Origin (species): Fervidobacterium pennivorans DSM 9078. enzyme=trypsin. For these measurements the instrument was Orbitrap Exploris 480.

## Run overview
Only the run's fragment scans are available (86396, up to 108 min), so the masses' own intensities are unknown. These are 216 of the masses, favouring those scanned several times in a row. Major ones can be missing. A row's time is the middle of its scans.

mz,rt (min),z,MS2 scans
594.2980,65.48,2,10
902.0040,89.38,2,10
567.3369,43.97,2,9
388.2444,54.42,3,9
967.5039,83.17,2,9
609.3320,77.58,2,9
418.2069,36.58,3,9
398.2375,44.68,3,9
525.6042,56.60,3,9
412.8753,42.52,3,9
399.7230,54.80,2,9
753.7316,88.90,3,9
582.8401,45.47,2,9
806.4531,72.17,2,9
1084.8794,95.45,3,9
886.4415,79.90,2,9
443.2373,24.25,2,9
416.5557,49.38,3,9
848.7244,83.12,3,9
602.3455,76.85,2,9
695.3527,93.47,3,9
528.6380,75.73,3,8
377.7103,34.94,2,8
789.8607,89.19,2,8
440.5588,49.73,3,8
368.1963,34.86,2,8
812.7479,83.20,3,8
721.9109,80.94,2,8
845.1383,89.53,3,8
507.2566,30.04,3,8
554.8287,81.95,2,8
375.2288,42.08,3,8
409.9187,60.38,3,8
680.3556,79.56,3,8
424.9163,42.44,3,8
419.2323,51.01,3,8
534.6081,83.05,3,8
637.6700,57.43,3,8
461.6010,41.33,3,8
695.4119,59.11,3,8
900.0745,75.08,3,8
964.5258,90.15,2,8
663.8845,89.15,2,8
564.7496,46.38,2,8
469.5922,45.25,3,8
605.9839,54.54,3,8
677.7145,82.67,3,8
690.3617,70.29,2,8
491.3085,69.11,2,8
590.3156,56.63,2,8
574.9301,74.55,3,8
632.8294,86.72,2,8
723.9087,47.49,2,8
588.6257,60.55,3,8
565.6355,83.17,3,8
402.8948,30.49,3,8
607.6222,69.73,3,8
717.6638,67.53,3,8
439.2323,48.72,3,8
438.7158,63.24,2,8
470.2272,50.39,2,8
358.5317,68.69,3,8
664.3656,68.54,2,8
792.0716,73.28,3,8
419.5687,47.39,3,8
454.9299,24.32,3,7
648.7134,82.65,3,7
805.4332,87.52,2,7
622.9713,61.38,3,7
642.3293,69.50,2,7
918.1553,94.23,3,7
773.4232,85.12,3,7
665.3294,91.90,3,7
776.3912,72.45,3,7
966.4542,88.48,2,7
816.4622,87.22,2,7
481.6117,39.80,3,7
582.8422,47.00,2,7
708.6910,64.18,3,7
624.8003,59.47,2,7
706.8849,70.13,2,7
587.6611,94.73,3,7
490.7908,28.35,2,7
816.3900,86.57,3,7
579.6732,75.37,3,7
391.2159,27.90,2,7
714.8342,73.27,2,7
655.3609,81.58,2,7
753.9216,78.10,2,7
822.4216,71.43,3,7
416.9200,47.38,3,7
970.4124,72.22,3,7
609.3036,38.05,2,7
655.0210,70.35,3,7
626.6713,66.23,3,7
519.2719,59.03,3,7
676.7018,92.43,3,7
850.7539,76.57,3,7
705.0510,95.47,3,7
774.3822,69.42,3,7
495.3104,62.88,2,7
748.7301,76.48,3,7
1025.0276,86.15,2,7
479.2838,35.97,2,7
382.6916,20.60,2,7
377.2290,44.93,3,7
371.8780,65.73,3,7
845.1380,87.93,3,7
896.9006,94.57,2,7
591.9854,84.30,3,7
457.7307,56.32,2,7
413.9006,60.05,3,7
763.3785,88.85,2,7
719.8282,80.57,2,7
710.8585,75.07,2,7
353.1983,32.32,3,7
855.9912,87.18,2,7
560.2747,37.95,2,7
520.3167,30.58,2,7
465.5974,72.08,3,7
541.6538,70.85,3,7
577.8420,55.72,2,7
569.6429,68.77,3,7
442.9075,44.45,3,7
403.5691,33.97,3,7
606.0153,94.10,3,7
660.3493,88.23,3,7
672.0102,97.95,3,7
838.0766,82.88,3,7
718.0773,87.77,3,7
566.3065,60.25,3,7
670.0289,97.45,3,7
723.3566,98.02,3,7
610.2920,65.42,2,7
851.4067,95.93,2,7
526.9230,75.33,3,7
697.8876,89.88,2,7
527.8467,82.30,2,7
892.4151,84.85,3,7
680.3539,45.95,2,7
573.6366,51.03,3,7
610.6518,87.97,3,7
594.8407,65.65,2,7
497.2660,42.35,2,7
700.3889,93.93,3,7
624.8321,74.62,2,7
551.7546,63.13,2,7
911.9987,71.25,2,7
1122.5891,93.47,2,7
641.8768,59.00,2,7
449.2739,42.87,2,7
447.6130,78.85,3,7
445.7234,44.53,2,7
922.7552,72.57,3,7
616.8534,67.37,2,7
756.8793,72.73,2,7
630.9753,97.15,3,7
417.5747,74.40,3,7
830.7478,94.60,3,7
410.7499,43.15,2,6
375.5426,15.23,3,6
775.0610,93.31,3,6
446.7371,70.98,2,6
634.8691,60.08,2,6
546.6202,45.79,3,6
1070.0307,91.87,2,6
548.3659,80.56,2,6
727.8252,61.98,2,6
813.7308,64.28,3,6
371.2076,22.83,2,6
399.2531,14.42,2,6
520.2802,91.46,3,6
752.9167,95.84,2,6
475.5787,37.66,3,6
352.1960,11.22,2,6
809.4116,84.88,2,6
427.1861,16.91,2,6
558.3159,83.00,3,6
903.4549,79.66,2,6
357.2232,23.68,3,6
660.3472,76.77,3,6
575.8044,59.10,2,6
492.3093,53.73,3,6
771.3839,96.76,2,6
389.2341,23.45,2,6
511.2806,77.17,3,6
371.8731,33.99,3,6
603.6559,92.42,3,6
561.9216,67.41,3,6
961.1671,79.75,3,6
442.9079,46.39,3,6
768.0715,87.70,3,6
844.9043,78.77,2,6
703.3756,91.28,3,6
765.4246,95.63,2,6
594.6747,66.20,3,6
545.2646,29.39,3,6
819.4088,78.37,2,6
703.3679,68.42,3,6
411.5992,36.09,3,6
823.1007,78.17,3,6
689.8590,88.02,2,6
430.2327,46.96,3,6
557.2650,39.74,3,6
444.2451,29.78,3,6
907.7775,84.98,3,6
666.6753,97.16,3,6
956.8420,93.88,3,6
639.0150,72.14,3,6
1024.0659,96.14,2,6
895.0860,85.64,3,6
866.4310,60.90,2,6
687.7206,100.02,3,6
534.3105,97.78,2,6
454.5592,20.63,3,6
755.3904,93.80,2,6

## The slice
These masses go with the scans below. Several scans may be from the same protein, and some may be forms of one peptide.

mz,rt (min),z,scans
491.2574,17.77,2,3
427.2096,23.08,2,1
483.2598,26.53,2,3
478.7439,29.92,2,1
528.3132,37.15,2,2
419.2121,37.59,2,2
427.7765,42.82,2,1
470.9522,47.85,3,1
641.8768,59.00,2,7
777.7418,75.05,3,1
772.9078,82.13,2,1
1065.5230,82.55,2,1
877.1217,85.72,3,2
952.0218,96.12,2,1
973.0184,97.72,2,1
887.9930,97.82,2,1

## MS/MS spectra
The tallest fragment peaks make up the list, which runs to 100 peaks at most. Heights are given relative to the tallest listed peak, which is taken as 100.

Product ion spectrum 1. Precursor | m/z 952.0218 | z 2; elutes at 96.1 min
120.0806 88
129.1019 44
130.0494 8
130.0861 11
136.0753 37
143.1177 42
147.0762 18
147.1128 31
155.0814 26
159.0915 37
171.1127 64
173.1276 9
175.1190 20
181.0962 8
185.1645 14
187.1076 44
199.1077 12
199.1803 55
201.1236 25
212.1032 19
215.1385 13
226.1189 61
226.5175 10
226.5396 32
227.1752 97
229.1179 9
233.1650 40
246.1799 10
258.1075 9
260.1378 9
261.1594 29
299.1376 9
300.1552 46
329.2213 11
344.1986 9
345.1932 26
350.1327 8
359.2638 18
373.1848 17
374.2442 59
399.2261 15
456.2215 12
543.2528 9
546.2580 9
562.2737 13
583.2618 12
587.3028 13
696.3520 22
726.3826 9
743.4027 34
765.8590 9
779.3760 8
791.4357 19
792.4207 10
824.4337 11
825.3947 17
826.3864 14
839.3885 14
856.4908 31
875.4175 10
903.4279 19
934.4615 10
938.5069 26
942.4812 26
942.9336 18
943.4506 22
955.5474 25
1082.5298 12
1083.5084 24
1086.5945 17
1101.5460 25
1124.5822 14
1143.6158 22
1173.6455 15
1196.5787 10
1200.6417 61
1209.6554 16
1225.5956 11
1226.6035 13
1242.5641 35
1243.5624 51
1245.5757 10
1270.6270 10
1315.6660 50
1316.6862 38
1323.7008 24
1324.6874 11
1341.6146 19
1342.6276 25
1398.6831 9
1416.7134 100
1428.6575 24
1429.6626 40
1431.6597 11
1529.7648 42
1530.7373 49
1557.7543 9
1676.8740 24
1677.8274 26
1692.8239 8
Identified fragments: {"immonium F": 120.0806, "y1-NH3": 130.0494, "y1": 147.0762, "a2": 199.1803, "b2": 227.1752, "y2-H2O": 258.1075, "internal MVI": 344.1986, "b3": 374.2442, "y5": 587.3028, "y6-NH3": 726.3826, "y6": 743.4027, "y7": 856.4908, "y8": 955.5474, "y9": 1086.5945, "y10": 1143.6158, "y11": 1200.6417, "y12": 1315.6660, "y13": 1416.7134, "y15": 1676.8740}
What it could be:
  LIFITDGGMVIRPTLEQ [confident, 99%]

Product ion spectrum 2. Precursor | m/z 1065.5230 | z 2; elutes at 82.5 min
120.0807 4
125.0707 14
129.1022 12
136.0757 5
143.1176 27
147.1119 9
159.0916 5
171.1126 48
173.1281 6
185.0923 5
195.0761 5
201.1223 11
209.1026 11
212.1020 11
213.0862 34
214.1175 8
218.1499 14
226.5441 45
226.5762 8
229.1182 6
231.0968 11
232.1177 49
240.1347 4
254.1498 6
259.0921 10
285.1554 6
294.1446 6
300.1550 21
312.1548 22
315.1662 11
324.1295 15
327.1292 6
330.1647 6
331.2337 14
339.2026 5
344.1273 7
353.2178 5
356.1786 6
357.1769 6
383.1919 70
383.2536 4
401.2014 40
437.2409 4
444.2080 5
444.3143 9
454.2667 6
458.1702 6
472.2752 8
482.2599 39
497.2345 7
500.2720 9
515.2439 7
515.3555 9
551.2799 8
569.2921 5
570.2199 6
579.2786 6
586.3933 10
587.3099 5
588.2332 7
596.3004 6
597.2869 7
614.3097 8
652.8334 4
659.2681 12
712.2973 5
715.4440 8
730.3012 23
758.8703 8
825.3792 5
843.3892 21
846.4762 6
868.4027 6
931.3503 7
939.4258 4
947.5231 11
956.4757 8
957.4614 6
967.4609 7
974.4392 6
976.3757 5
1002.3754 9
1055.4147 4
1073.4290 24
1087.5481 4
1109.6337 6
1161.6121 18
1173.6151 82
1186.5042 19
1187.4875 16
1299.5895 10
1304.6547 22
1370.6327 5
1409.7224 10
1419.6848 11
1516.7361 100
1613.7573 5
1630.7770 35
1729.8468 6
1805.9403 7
Identified fragments: {"y1-H2O": 129.1022, "a2": 143.1176, "y1": 147.1119, "b2": 171.1126, "internal PD-CO": 185.0923, "y2-NH3": 201.1223, "internal NP": 212.1020, "internal PD": 213.0862, "internal VN": 214.1175, "y2": 218.1499, "internal VE": 229.1182, "internal ET": 231.0968, "b3": 300.1550, "internal VET-H2O": 312.1548, "internal TVN": 315.1662, "internal NPD": 327.1292, "internal VET": 330.1647, "y3": 331.2337, "internal PDM": 344.1273, "b4-H2O": 383.1919, "b4": 401.2014, "internal ETVN": 444.2080, "y4": 444.3143, "internal NPDM": 458.1702, "a5": 472.2752, "b5-H2O": 482.2599, "b5": 500.2720, "y5": 515.3555, "internal PDMPE": 570.2199, "y6": 586.3933, "y11^2+": 587.3099, "internal PETME": 588.2332, "b6-H2O": 596.3004, "b6-NH3": 597.2869, "b6": 614.3097, "y12^2+": 652.8334, "internal PETMEA": 659.2681, "y14^2+": 758.8703, "y8": 846.4762, "b9-H2O": 939.4258, "y9": 947.5231, "y11": 1173.6151, "y12": 1304.6547, "y13": 1419.6848, "y14": 1516.7361, "y15-NH3": 1613.7573, "y15": 1630.7770, "y16": 1729.8468}
What it could be:
  AVETVNPDMPETMEAAIIAK [confident, 99%]

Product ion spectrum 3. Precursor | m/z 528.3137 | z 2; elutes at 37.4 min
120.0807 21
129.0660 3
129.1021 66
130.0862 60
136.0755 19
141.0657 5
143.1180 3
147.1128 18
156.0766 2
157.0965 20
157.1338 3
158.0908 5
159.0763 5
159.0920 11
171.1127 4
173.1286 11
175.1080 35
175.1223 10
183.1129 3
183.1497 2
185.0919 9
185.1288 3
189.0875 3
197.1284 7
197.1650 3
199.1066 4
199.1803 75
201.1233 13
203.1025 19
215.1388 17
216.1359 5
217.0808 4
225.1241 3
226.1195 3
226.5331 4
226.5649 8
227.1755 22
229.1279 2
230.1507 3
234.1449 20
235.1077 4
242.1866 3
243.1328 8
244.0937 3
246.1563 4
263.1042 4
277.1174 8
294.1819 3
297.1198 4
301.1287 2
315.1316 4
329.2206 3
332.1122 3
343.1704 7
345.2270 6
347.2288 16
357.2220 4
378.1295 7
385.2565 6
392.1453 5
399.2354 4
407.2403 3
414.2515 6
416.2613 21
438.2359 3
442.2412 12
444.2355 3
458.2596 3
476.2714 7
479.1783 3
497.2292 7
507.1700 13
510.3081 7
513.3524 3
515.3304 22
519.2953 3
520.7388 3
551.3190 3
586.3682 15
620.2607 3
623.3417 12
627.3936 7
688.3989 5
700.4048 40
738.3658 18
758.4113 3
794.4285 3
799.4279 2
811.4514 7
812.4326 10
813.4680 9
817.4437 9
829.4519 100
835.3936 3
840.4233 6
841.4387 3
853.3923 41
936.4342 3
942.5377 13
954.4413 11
Identified fragments: {"y1-NH3": 158.0908, "a2": 199.1803, "b2": 227.1755, "y2-NH3": 229.1279, "y2": 246.1563, "internal ENA-H2O": 297.1198, "internal ENA": 315.1316, "y3": 345.2270, "y4-NH3": 399.2354, "y4": 416.2613, "y5": 515.3304, "y6": 586.3682, "b6-NH3": 623.3417, "y7": 700.4048, "y8-NH3": 812.4326, "y8": 829.4519, "y9": 942.5377}
What it could be:
  IIENAVAVAR [confident, 99%]

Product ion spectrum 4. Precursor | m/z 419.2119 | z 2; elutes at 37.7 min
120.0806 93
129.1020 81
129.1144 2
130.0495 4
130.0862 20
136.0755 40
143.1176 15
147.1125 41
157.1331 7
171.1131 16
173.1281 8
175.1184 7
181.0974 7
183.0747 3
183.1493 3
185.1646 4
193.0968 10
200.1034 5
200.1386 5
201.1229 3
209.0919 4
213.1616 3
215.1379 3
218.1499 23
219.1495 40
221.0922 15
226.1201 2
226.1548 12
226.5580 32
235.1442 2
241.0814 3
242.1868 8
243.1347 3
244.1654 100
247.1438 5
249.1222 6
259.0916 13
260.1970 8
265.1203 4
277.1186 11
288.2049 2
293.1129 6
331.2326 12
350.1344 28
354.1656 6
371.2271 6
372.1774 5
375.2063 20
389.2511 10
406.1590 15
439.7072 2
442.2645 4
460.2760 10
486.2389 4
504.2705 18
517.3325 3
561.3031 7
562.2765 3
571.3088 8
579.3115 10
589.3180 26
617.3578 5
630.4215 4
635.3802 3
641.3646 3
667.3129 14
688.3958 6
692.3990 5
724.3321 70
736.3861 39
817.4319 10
Identified fragments: {"y1-H2O": 129.1020, "y1-NH3": 130.0862, "immonium Y": 136.0755, "a2": 143.1176, "y1": 147.1125, "b2": 171.1131, "y2-H2O": 226.1548, "y2": 244.1654, "internal GYE": 350.1344, "y3": 375.2063, "y4-H2O": 486.2389, "y5": 667.3129, "y6": 724.3321}
What it could be:
  LGYEMPK [fairly confident, 95%]
Probable second peptide in the scan: AQLKEAIDTIR, 3+, precursor 419.91. Ions: y1 175.1184, b2 200.1034, y2 288.2049, y3 389.2511, y5 617.3578, b6 641.3646, y6 688.3958

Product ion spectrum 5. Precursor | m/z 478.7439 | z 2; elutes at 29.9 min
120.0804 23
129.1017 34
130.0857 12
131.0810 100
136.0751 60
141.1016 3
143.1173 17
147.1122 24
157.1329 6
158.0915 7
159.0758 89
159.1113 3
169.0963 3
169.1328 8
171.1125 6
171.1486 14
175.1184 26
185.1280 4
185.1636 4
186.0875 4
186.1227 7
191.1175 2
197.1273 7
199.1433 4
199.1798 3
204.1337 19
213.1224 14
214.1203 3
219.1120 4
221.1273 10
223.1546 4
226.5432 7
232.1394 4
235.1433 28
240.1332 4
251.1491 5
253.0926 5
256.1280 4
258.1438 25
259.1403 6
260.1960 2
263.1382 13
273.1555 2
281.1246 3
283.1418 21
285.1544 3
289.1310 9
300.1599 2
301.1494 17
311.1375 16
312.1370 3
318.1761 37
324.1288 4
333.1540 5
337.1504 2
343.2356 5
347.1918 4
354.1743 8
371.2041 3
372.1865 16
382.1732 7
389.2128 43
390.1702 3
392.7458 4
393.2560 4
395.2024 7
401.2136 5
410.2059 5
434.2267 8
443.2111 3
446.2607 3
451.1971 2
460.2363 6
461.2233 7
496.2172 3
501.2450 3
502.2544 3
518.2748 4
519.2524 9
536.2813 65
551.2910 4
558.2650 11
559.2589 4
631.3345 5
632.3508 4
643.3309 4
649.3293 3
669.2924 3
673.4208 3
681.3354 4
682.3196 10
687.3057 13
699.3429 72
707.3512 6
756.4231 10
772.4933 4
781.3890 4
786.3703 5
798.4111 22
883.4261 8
Identified fragments: {"immonium F": 120.0804, "y1-H2O": 129.1017, "y1-NH3": 130.0857, "a2": 131.0810, "immonium Y": 136.0751, "internal AV-CO": 143.1173, "y1": 147.1122, "internal AN-CO": 158.0915, "b2": 159.0758, "internal AV": 171.1125, "internal AN": 186.0875, "y2-H2O": 186.1227, "internal FA-CO": 191.1175, "y2": 204.1337, "internal FA": 219.1120, "internal VY-CO": 235.1433, "b3-H2O": 240.1332, "b3": 258.1438, "internal VY": 263.1382, "internal YF-CO": 283.1418, "y3-NH3": 301.1494, "internal YF": 311.1375, "y3": 318.1761, "internal FAN": 333.1540, "y4-H2O": 371.2041, "y4-NH3": 372.1865, "internal YFA": 382.1732, "y4": 389.2128, "internal VYF": 410.2059, "internal YFAN": 496.2172, "y5-NH3": 519.2524, "y5": 536.2813, "y6-NH3": 682.3196, "y6": 699.3429, "y7-NH3": 781.3890, "y7": 798.4111}
What it could be:
  SAVYFANGK [confident, 99%]

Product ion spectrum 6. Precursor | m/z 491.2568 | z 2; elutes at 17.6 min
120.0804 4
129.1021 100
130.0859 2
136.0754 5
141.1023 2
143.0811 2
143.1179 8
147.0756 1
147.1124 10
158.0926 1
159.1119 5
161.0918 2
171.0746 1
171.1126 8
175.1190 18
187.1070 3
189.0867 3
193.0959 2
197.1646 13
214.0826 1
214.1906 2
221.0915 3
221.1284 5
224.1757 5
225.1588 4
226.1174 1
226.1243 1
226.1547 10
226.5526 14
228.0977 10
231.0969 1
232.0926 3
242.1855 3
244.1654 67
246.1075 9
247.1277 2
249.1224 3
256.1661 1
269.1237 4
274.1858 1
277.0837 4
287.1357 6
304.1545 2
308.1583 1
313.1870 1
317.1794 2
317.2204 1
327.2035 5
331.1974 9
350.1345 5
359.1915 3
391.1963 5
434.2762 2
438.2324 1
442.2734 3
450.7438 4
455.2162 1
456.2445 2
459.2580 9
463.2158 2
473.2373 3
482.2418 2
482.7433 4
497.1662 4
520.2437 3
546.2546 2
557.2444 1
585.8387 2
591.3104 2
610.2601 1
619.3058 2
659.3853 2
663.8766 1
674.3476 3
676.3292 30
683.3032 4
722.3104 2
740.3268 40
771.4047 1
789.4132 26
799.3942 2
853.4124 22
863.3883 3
Identified fragments: {"y1-H2O": 129.1021, "y1-NH3": 130.0859, "immonium Y": 136.0754, "y1": 147.1124, "a2": 214.1906, "b2-H2O": 224.1757, "b2-NH3": 225.1588, "y2-H2O": 226.1547, "b2": 242.1855, "y2": 244.1654, "y3-CH4SO": 327.2035, "internal GYE": 350.1345, "y3": 391.1963, "y4-CH4SO": 456.2445, "prec-CH4SO^2+": 459.2580, "internal LGYE": 463.2158, "prec-NH3^2+": 482.7433, "internal GYEM(ox)": 497.1662, "y4": 520.2437, "b5": 591.3104, "y5-CH4SO": 619.3058, "b6-CH4SO": 674.3476, "y6-CH4SO": 676.3292, "y5": 683.3032, "y6-H2O": 722.3104, "y6": 740.3268, "b7-CH4SO": 771.4047, "y7-CH4SO": 789.4132, "y7": 853.4124}
What it could be:
  KLGYEM(ox)PK [confident, 99%]

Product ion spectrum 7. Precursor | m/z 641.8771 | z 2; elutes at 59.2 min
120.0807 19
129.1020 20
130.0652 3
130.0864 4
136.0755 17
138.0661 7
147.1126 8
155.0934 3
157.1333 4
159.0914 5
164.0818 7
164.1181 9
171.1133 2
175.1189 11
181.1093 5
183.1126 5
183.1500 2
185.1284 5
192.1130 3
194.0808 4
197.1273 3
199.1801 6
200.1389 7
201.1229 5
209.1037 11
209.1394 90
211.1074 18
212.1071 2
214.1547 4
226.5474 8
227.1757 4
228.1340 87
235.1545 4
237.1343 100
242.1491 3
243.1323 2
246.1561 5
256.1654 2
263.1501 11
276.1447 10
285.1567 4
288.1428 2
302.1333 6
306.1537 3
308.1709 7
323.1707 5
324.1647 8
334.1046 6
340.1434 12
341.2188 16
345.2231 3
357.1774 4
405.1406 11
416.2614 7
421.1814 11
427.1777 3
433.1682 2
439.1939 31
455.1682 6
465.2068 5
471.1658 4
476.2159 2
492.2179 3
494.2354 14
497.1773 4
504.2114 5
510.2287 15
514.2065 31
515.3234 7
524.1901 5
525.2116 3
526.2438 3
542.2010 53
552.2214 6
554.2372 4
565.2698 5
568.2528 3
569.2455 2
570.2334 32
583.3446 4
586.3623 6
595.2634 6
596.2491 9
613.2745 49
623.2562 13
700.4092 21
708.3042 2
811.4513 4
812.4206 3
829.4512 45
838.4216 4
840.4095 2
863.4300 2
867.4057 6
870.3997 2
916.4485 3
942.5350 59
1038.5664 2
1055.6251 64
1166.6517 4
Compared with scan 3, this peptide measures about 227.13 Da heavier. The peaks in common include that scan's y2, y3, y4, y6, y7, y8 and y9.
Identified fragments: {"y1": 175.1189, "a2": 200.1389, "b2-NH3": 211.1074, "b2": 228.1340, "internal AVA": 242.1491, "y2": 246.1561, "internal NAV": 285.1567, "b3": 341.2188, "y3": 345.2231, "internal IEN": 357.1774, "y4": 416.2614, "b5": 583.3446, "y6": 586.3623, "y7": 700.4092, "y8-NH3": 812.4206, "y8": 829.4512, "y9": 942.5350, "y10": 1055.6251, "y11-NH3": 1166.6517}
What it could be:
  VQIIENAVAVAR [confident, 99%]

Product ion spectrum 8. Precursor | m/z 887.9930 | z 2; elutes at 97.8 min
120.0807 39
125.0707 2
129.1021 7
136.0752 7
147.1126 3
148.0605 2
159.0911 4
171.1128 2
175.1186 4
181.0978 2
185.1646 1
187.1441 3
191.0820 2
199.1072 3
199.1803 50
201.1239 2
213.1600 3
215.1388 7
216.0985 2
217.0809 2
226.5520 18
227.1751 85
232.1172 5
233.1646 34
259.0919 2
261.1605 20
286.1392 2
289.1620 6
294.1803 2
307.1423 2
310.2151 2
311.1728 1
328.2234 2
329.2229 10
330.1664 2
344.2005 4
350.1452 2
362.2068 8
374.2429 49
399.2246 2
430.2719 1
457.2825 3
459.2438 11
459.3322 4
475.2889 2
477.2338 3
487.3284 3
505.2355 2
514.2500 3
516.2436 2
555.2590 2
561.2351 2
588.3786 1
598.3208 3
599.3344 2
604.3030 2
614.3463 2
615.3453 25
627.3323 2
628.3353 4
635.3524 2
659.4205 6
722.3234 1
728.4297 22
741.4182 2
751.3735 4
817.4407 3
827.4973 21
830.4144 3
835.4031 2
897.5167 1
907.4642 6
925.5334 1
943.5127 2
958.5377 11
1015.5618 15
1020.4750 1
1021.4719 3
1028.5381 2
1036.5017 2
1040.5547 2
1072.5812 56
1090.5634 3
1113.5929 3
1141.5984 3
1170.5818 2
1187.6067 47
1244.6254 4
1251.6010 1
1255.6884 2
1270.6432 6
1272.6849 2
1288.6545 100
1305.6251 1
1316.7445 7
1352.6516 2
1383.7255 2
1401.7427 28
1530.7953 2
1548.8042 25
Against scan 1, this peptide measures about 128.06 Da lighter. The peaks in common include scan 1's b2 and b3. Shifted by that mass: scan 1's y5 to 459.2438 (y4 here), y6 to 615.3453 (y5 here), y7 to 728.4297 (y6 here), y8 to 827.4973 (y7 here), y9 to 958.5377 (y8 here).
Identified fragments: {"immonium F": 120.0807, "y1": 148.0605, "internal PT-CO": 171.1128, "internal PT-H2O": 181.0978, "internal VI-CO": 185.1646, "internal IT-CO": 187.1441, "internal PT": 199.1072, "a2": 199.1803, "internal VI": 213.1600, "internal IT": 215.1388, "internal TD": 217.0809, "b2": 227.1751, "internal IF-CO": 233.1646, "internal IF": 261.1605, "internal ITD": 330.1664, "internal MVI": 344.2005, "internal FIT": 362.2068, "b3": 374.2429, "y4": 459.2438, "a4": 459.3322, "internal IFIT": 475.2889, "internal FITD": 477.2338, "b4": 487.3284, "b5": 588.3786, "y5-NH3": 598.3208, "y5": 615.3453, "y6": 728.4297, "b8": 817.4407, "y7": 827.4973, "y8": 958.5377, "y9": 1015.5618, "y10": 1072.5812, "y11-NH3": 1170.5818, "y11": 1187.6067, "y12-H2O": 1270.6432, "y12": 1288.6545, "b12": 1316.7445, "y13-H2O": 1383.7255, "y13": 1401.7427, "y14-H2O": 1530.7953, "y14": 1548.8042}
What it could be:
  LIFITDGGMVIRPTLE [confident, 99%]

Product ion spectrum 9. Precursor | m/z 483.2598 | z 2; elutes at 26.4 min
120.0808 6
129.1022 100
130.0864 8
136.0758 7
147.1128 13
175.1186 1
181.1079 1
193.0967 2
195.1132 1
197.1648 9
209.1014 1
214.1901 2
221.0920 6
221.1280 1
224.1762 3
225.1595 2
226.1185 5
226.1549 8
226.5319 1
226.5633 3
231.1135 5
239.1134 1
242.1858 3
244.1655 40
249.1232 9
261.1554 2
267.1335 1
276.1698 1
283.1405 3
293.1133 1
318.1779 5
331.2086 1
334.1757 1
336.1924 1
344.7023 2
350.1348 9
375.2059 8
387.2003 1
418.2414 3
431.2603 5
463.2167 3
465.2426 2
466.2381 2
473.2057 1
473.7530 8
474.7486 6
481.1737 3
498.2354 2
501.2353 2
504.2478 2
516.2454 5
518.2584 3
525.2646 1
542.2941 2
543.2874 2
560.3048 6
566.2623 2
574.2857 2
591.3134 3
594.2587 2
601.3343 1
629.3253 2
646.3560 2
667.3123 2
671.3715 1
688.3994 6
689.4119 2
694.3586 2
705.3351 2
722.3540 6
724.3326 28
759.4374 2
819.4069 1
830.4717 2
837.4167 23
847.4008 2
Compared with scan 6, this peptide measures about 15.99 Da lighter. Recurring here: scan 6's b2, b5, y1 and y2. Moved by the same mass: that scan's y3 to 375.2059, y4 to 504.2478, y5 to 667.3123, y6 to 724.3326, y7 to 837.4167.
Identified fragments: {"y1-H2O": 129.1022, "y1-NH3": 130.0864, "immonium Y": 136.0758, "y1": 147.1128, "a2": 214.1901, "b2-H2O": 224.1762, "b2-NH3": 225.1595, "y2-H2O": 226.1549, "b2": 242.1858, "y2": 244.1655, "internal LGY": 334.1757, "internal GYE": 350.1348, "y3": 375.2059, "internal LGYE": 463.2167, "prec-NH3^2+": 474.7486, "internal GYEM": 481.1737, "y4": 504.2478, "b5-NH3": 574.2857, "b5": 591.3134, "y5": 667.3123, "a6": 694.3586, "b6": 722.3540, "y6": 724.3326, "b7": 819.4069, "y7": 837.4167}
What it could be:
  KLGYEMPK [confident, 99%]

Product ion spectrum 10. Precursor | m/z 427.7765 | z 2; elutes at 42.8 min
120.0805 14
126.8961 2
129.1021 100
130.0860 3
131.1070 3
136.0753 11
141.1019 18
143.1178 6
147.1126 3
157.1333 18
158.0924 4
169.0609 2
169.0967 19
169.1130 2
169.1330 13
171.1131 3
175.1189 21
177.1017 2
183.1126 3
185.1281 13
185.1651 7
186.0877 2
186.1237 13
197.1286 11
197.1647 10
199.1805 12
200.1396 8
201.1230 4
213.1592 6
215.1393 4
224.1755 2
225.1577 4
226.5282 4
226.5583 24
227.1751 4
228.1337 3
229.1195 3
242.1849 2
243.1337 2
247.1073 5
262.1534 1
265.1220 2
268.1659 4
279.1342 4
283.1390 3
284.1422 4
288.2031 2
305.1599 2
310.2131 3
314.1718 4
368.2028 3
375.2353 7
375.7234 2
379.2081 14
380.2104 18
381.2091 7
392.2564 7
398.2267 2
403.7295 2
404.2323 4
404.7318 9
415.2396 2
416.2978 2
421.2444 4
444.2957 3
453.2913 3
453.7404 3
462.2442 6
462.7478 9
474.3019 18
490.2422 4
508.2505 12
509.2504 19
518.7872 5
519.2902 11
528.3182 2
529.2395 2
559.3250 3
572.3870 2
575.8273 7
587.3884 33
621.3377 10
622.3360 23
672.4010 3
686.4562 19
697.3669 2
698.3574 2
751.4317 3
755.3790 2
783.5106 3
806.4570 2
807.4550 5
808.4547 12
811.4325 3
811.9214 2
Identified fragments: {"a2": 141.1019, "y1-NH3": 158.0924, "b2": 169.0967, "y1": 175.1189, "y2": 262.1534, "b3": 268.1659, "internal PVI": 310.2131, "y3": 375.2353, "y7^2+": 392.2564, "y4": 474.3019, "y5": 587.3884, "y6": 686.4562, "y7": 783.5106}
What it could be:
  APVIVISR [confident, 99%]

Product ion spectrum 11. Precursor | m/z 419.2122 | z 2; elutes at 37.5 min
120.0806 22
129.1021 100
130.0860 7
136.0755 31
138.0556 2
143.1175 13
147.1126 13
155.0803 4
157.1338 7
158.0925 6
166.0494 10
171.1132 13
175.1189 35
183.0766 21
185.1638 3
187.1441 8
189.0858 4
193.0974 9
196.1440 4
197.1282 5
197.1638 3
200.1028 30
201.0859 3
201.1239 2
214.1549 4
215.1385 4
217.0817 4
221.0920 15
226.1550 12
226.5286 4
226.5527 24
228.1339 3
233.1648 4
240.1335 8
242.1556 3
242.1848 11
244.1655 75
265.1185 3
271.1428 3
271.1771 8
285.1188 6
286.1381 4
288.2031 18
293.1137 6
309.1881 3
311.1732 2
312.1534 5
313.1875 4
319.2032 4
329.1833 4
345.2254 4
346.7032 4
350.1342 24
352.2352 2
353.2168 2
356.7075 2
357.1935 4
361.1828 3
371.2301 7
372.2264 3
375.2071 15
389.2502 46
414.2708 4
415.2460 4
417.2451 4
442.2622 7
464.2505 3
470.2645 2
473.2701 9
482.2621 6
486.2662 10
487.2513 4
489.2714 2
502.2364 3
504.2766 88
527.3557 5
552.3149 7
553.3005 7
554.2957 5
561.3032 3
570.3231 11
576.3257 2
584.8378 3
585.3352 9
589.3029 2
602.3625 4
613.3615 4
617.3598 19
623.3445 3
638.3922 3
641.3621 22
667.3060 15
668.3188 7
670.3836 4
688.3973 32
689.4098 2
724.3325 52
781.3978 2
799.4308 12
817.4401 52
The same precursor as scan 4 and at about the same time. Shared peaks include that scan's b2, y1, y2, y3, y5 and y6.
Identified fragments: {"y1-H2O": 129.1021, "y1-NH3": 130.0860, "immonium Y": 136.0755, "a2": 143.1175, "y1": 147.1126, "b2": 171.1132, "y2-H2O": 226.1550, "y2": 244.1655, "internal GYE": 350.1342, "y3-H2O": 357.1935, "y3": 375.2071, "y5": 667.3060, "y6": 724.3325}
What it could be:
  LGYEMPK [fairly confident, 95%]
Probable second peptide in the scan: AQLKEAIDTIR, 3+, precursor 419.91. Ions: y1 175.1189, b2 200.1028, y2 288.2031, b3 313.1875, y3 389.2502, y4 504.2766, b5 570.3231, y5 617.3598, b6 641.3621, y6 688.3973, y7 817.4401

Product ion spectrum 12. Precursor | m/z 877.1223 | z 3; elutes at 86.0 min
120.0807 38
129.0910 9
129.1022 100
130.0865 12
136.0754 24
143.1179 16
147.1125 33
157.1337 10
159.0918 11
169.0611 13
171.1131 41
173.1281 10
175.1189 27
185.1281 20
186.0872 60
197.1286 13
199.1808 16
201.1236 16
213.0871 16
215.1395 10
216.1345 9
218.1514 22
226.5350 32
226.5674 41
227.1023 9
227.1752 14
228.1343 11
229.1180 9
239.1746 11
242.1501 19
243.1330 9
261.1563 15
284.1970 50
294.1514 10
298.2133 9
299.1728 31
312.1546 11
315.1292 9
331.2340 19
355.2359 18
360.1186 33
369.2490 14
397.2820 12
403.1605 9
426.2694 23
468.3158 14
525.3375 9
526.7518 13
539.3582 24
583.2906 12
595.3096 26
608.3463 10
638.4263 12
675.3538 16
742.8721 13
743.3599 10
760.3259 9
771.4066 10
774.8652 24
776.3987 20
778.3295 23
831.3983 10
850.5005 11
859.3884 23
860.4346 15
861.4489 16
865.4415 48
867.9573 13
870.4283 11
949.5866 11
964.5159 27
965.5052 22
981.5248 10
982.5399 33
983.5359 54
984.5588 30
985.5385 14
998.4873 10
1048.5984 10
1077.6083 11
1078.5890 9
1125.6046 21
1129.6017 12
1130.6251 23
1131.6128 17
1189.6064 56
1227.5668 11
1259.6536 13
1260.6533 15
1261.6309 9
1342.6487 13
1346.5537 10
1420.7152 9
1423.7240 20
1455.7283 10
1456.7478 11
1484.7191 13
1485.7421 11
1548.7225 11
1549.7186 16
Compared with scan 2, the neutral mass is about 499.31 Da heavier. Recurring here: that scan's y1, y2 and y3.
Identified fragments: {"y1-H2O": 129.1022, "y1-NH3": 130.0865, "a2": 143.1179, "y1": 147.1125, "b2": 171.1131, "y2-NH3": 201.1236, "y2": 218.1514, "internal AAV": 242.1501, "b3": 284.1970, "internal ALI": 298.2133, "y3": 331.2340, "internal IAAV": 355.2359, "internal ALIA": 369.2490, "b4": 397.2820, "b5": 468.3158, "b6": 539.3582, "y11^2+": 595.3096, "b7": 638.4263, "y14-CH4SO^2+": 742.8721, "y14^2+": 774.8652, "b9-H2O": 850.5005, "b10-H2O": 949.5866, "y11": 1189.6064, "b14-NH3": 1423.7240, "y14": 1548.7225, "y14 isotope": 1549.7186}
What it could be:
  VALIAAVETVNPDM(ox)PETM(ox)EAAIIAK [fairly confident, 90%]

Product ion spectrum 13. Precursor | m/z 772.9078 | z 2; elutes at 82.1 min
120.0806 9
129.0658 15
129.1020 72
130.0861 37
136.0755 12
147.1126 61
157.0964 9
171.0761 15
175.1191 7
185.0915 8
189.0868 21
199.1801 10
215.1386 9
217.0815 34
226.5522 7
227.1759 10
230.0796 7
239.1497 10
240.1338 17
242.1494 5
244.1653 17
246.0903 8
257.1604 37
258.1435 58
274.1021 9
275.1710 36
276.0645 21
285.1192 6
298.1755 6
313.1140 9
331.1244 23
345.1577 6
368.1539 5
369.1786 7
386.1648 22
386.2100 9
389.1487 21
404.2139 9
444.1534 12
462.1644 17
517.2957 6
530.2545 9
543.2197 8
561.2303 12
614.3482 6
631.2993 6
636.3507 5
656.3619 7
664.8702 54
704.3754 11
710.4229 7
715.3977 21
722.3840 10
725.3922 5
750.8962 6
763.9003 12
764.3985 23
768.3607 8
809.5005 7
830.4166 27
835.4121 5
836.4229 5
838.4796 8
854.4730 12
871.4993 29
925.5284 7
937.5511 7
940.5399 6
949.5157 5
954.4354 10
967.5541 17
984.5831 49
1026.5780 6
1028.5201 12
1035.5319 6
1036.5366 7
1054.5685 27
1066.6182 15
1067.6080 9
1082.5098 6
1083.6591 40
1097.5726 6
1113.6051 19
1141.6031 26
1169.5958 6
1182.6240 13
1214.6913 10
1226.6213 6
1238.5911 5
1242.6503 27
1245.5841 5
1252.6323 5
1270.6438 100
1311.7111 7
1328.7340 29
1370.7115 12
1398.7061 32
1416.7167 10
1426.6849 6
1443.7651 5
Identified fragments: {"y1-H2O": 129.1020, "y1-NH3": 130.0861, "y1": 147.1126, "a2": 189.0868, "internal TL": 215.1386, "b2": 217.0815, "internal GGM": 246.0903, "y2-H2O": 257.1604, "y2-NH3": 258.1435, "b3": 274.1021, "y2": 275.1710, "b4-H2O": 313.1140, "b4": 331.1244, "internal GGMV": 345.1577, "y3": 404.2139, "b5-H2O": 444.1534, "b5": 462.1644, "y4": 517.2957, "b6-H2O": 543.2197, "b6": 561.2303, "y12-NH3^2+": 656.3619, "y12^2+": 664.8702, "y6": 715.3977, "y13^2+": 722.3840, "prec-H2O^2+": 763.9003, "prec-NH3^2+": 764.3985, "b8": 830.4166, "y7-NH3": 854.4730, "y7": 871.4993, "y8-NH3": 967.5541, "y8": 984.5831, "b10": 1028.5201, "y9-NH3": 1066.6182, "y9": 1083.6591, "a11": 1113.6051, "b11": 1141.6031, "y10": 1214.6913, "a12": 1242.6503, "b12-H2O": 1252.6323, "b12": 1270.6438, "y12-NH3": 1311.7111, "y12": 1328.7340, "a13": 1370.7115, "b13": 1398.7061, "y13": 1443.7651}
What it could be:
  TDGGMVIRPTLEQK [confident, 99%]

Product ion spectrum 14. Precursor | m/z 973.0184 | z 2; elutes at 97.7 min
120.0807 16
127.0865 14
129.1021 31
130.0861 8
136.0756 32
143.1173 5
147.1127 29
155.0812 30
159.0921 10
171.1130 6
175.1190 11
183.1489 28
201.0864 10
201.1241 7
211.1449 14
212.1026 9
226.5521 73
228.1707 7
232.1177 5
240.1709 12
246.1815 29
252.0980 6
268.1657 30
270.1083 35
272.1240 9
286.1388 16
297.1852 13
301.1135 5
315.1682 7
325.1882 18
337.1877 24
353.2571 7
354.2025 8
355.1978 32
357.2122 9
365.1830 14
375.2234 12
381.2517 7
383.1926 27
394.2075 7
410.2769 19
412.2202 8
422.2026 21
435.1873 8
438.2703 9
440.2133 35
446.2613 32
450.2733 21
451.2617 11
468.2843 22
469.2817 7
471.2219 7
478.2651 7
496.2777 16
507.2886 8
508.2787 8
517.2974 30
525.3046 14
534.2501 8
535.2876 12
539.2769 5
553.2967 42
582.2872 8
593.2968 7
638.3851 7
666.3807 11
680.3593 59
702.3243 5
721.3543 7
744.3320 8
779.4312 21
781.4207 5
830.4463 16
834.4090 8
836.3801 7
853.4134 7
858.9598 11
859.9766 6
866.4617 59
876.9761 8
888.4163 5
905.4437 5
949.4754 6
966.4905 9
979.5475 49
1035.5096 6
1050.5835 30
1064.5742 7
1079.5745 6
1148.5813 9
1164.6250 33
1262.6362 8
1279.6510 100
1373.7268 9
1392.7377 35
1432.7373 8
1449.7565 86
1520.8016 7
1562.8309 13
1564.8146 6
Identified fragments: {"internal GP-CO": 127.0865, "y1-H2O": 129.1021, "y1-NH3": 130.0861, "immonium Y": 136.0756, "internal LG-CO": 143.1173, "y1": 147.1127, "internal GP": 155.0812, "internal LG": 171.1130, "internal PL-CO": 183.1489, "internal AE": 201.0864, "a2": 201.1241, "internal PL": 211.1449, "y2-H2O": 228.1707, "y2": 246.1815, "internal GPL": 268.1657, "internal DGP": 270.1083, "internal AAE": 272.1240, "b3": 286.1388, "internal DNA": 301.1135, "internal GPLG": 325.1882, "a4": 355.1978, "y3-H2O": 357.2122, "b4-H2O": 365.1830, "y3": 375.2234, "internal PLGI": 381.2517, "b4": 383.1926, "internal YAAE": 435.1873, "y4": 446.2613, "a5": 468.2843, "b5-H2O": 478.2651, "b5": 496.2777, "y5": 517.2974, "a6": 525.3046, "b6-H2O": 535.2876, "b6": 553.2967, "a7": 638.3851, "b7": 666.3807, "y6": 680.3593, "y7": 779.4312, "y16^2+": 830.4463, "y17^2+": 858.9598, "y8": 866.4617, "b10": 966.4905, "y9": 979.5475, "y10": 1050.5835, "b11": 1079.5745, "b12-H2O": 1148.5813, "y11": 1164.6250, "y12-NH3": 1262.6362, "y12": 1279.6510, "y13": 1392.7377, "y14-NH3": 1432.7373, "y14": 1449.7565, "y15": 1562.8309}
What it could be:
  IDGPLGIDNALSVYAAEVK [confident, 99%]

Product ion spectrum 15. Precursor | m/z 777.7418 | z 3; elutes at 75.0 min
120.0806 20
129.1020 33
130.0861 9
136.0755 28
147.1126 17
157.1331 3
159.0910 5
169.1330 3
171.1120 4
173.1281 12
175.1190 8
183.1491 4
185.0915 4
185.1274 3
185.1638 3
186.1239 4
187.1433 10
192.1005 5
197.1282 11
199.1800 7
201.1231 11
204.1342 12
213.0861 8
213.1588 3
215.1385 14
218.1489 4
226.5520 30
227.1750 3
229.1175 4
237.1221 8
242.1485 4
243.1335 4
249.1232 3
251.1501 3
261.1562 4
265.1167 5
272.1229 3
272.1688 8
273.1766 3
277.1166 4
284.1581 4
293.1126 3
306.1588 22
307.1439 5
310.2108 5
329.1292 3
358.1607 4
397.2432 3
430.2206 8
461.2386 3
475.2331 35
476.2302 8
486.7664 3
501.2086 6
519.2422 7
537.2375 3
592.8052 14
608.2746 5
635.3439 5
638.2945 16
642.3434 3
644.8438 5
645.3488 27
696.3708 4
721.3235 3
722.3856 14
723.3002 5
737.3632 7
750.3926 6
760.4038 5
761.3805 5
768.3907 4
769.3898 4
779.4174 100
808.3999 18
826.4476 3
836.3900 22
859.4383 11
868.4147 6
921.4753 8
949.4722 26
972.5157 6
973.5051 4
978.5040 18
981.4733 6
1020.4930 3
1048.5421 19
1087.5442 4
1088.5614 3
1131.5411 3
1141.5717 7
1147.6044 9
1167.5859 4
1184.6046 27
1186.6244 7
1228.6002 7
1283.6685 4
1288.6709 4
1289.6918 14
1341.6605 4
Identified fragments: {"immonium F": 120.0806, "y1-H2O": 129.1020, "y1-NH3": 130.0861, "y1": 147.1126, "y2-H2O": 186.1239, "y2": 204.1342, "b3": 272.1229, "y8^2+": 430.2206, "b10^2+": 475.2331, "y9^2+": 486.7664, "b6": 537.2375, "y11^2+": 592.8052, "b7": 608.2746, "y6": 635.3439, "y12^2+": 642.3434, "y7": 722.3856, "b8": 723.3002, "b9": 836.3900, "y8": 859.4383, "a10": 921.4753, "b10": 949.4722, "y9": 972.5157, "b11": 1048.5421, "y10": 1087.5442, "b12": 1147.6044, "y11-NH3": 1167.5859, "y11": 1184.6046, "y12": 1283.6685, "b14-H2O": 1341.6605}
What it could be:
  GDVAGHADILVVPDIHSGNFLGK [confident, 99%]
Probable second peptide in the scan: ITLSYGIAVYPAC(cam)K, 2+, precursor 778.41. Ions: b2 215.1385, y2 307.1439, y5 638.2945, y6 737.3632, y7 808.3999, y9 978.5040, y10 1141.5717, y11 1228.6002

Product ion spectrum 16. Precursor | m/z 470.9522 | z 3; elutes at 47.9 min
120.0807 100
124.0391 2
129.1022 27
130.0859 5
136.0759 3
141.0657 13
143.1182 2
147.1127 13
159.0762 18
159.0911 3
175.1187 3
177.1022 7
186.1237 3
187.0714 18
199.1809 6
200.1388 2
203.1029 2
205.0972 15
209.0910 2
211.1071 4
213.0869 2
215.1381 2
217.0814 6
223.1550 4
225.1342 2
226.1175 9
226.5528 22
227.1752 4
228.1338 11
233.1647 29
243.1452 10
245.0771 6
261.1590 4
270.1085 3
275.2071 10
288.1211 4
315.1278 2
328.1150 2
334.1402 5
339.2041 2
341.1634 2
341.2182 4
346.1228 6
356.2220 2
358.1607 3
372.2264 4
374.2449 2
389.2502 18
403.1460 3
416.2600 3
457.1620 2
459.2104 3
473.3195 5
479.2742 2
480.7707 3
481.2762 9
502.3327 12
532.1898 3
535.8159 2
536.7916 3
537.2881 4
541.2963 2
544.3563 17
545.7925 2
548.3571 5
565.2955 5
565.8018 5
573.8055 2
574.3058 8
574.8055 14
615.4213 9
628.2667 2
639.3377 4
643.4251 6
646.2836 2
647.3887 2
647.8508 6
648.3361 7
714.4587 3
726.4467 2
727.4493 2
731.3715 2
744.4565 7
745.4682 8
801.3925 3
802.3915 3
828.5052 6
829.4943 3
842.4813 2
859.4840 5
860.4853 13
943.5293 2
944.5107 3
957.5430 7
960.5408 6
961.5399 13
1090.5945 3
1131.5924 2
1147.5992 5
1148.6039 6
Against scan 7, this peptide measures about 128.10 Da heavier. Shared peaks include that scan's b2 and b3. Moved by the same mass: scan 7's y3 to 473.3195 (y4 here), y4 to 544.3563 (y5 here), y6 to 714.4587 (y7 here), y7 to 828.5052 (y8 here), y8 to 957.5430 (y9 here).
Identified fragments: {"y1-H2O": 129.1022, "y1-NH3": 130.0859, "y1": 147.1127, "a2": 200.1388, "b2-NH3": 211.1071, "b2": 228.1338, "b3": 341.2182, "y4": 473.3195, "y9^2+": 479.2742, "y10^2+": 535.8159, "y5": 544.3563, "y6": 643.4251, "y12-H2O^2+": 647.3887, "y7": 714.4587, "y8": 828.5052, "y9": 957.5430}
What it could be:
  VQIIENAVAVARK [fairly confident, 90%]
Probable second peptide in the scan: IFGETDELINKK, 3+, precursor 469.59. Ions: b2 261.1590, y2 275.2071, y3 389.2502, y4 502.3327, y5 615.4213, y6 744.4565, y7 859.4840, y8 960.5408

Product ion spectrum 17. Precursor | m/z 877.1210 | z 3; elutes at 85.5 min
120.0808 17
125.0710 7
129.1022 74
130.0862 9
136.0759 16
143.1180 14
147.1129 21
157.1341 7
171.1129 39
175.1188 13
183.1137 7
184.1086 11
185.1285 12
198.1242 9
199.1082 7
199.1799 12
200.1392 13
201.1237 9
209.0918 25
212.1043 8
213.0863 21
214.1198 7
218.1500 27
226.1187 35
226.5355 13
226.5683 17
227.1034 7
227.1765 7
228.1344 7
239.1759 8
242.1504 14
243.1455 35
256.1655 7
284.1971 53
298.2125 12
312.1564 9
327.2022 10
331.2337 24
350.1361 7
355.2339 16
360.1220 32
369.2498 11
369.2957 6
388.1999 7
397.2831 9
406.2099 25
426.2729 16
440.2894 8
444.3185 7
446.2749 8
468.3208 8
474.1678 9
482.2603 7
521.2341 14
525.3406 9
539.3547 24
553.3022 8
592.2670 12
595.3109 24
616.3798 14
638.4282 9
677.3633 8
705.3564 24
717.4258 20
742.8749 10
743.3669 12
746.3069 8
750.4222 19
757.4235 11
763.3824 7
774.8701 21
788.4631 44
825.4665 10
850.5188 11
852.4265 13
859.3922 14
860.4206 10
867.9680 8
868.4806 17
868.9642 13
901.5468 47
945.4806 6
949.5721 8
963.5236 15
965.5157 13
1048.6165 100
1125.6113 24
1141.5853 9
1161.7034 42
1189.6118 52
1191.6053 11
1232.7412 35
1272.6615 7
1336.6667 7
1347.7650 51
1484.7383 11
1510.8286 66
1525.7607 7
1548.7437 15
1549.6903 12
The same precursor as scan 12 and at about the same time. Shared peaks include scan 12's b7, y1, y2, y3, y11, y11^2+, y14 and y14^2+.
Identified fragments: {"y1-H2O": 129.1022, "y1-NH3": 130.0862, "a2": 143.1180, "y1": 147.1129, "b2": 171.1129, "y2-H2O": 200.1392, "y2-NH3": 201.1237, "y2": 218.1500, "internal AAV": 242.1504, "internal IAA": 256.1655, "b3": 284.1971, "internal ALI": 298.2125, "y3": 331.2337, "internal IAAV": 355.2339, "internal PDM(ox)": 360.1220, "internal ALIA": 369.2498, "b4": 397.2831, "y4": 444.3185, "b5": 468.3208, "internal NPDM(ox)": 474.1678, "y9^2+": 482.2603, "b6": 539.3547, "y11^2+": 595.3109, "b7": 638.4282, "y14-CH4SO^2+": 742.8749, "y14^2+": 774.8701, "b10-H2O": 949.5721, "y9": 963.5236, "y11-CH4SO": 1125.6113, "y11": 1189.6118, "y14-CH4SO": 1484.7383, "y14": 1548.7437}
What it could be:
  VALIAAVETVNPDM(ox)PETM(ox)EAAIIAK [confident, 99%]

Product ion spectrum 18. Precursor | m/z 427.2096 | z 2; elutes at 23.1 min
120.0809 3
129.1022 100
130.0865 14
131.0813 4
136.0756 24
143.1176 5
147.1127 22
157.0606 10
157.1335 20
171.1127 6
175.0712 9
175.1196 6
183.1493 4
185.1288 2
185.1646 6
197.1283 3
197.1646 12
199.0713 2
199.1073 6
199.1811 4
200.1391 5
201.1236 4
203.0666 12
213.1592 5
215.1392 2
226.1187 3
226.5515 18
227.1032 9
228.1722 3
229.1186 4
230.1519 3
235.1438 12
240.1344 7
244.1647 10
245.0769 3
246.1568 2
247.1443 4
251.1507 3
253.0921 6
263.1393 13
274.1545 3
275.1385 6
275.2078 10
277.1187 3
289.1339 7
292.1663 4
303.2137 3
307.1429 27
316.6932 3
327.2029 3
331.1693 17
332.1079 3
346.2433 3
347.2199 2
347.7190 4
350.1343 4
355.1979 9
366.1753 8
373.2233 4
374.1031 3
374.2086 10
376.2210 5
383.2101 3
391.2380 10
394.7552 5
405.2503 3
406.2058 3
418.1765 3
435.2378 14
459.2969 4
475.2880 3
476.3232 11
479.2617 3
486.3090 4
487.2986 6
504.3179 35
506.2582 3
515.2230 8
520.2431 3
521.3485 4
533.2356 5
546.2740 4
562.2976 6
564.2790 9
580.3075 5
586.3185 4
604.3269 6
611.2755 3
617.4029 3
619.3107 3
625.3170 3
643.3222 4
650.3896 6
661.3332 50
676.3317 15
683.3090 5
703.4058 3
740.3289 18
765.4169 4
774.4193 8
Against scan 11, the neutral mass is about 15.99 Da heavier. The peaks in common include scan 11's b2, y1 and y2. Moved by the same mass: scan 11's y5 to 683.3090, y6 to 740.3289.
Identified fragments: {"y1-H2O": 129.1022, "y1-NH3": 130.0865, "immonium Y": 136.0756, "a2": 143.1176, "y1": 147.1127, "b2": 171.1127, "y2": 244.1647, "y3-CH4SO": 327.2029, "y4": 520.2431, "y5-CH4SO": 619.3107, "y6-CH4SO": 676.3317, "y5": 683.3090, "y6": 740.3289}
What it could be:
  LGYEM(ox)PK [fairly confident, 90%]
Probable second peptide in the scan: KYVIIPEKC(cam)K, 3+, precursor 426.58. Ions: b2 292.1663, y2 307.1429, y3 435.2378, b4 504.3179, y4 564.2790, b5 617.4029, y5 661.3332, y6 774.4193

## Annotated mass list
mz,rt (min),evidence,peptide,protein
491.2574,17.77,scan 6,KLGYEM(ox)PK,Phosphotransacetylase (H9UF16)
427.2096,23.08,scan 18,LGYEM(ox)PK,Phosphotransacetylase (H9UF16)
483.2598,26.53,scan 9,KLGYEMPK,Phosphotransacetylase (H9UF16)
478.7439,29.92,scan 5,SAVYFANGK,Phosphotransacetylase (H9UF16)
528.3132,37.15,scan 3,IIENAVAVAR,Phosphotransacetylase (H9UF16)
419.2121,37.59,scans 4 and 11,LGYEMPK,Phosphotransacetylase (H9UF16)
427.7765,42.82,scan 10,APVIVISR,Phosphotransacetylase (H9UF16)
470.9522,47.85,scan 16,VQIIENAVAVARK,Phosphotransacetylase (H9UF16)
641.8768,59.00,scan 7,VQIIENAVAVAR,Phosphotransacetylase (H9UF16)
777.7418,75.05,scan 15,GDVAGHADILVVPDIHSGNFLGK,Phosphotransacetylase (H9UF16)
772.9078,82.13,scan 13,TDGGMVIRPTLEQK,Phosphotransacetylase (H9UF16)
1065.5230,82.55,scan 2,AVETVNPDMPETMEAAIIAK,Phosphotransacetylase (H9UF16)
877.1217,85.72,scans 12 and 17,VALIAAVETVNPDM(ox)PETM(ox)EAAIIAK,Phosphotransacetylase (H9UF16)
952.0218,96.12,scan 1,LIFITDGGMVIRPTLEQ,Phosphotransacetylase (H9UF16)
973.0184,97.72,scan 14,IDGPLGIDNALSVYAAEVK,Phosphotransacetylase (H9UF16)
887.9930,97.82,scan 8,LIFITDGGMVIRPTLE,Phosphotransacetylase (H9UF16)

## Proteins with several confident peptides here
- Scans 1, 2, 3, 4, 5, 6, 7, 8, 9, 10, 11, 12, 13, 14, 15, 16, 17 and 18: 14 peptides of Phosphotransacetylase (Ferpe_2063, H9UF16). These scans cover residues 131-193, 205-223, 227-258 and 268-275 of its 293 residues.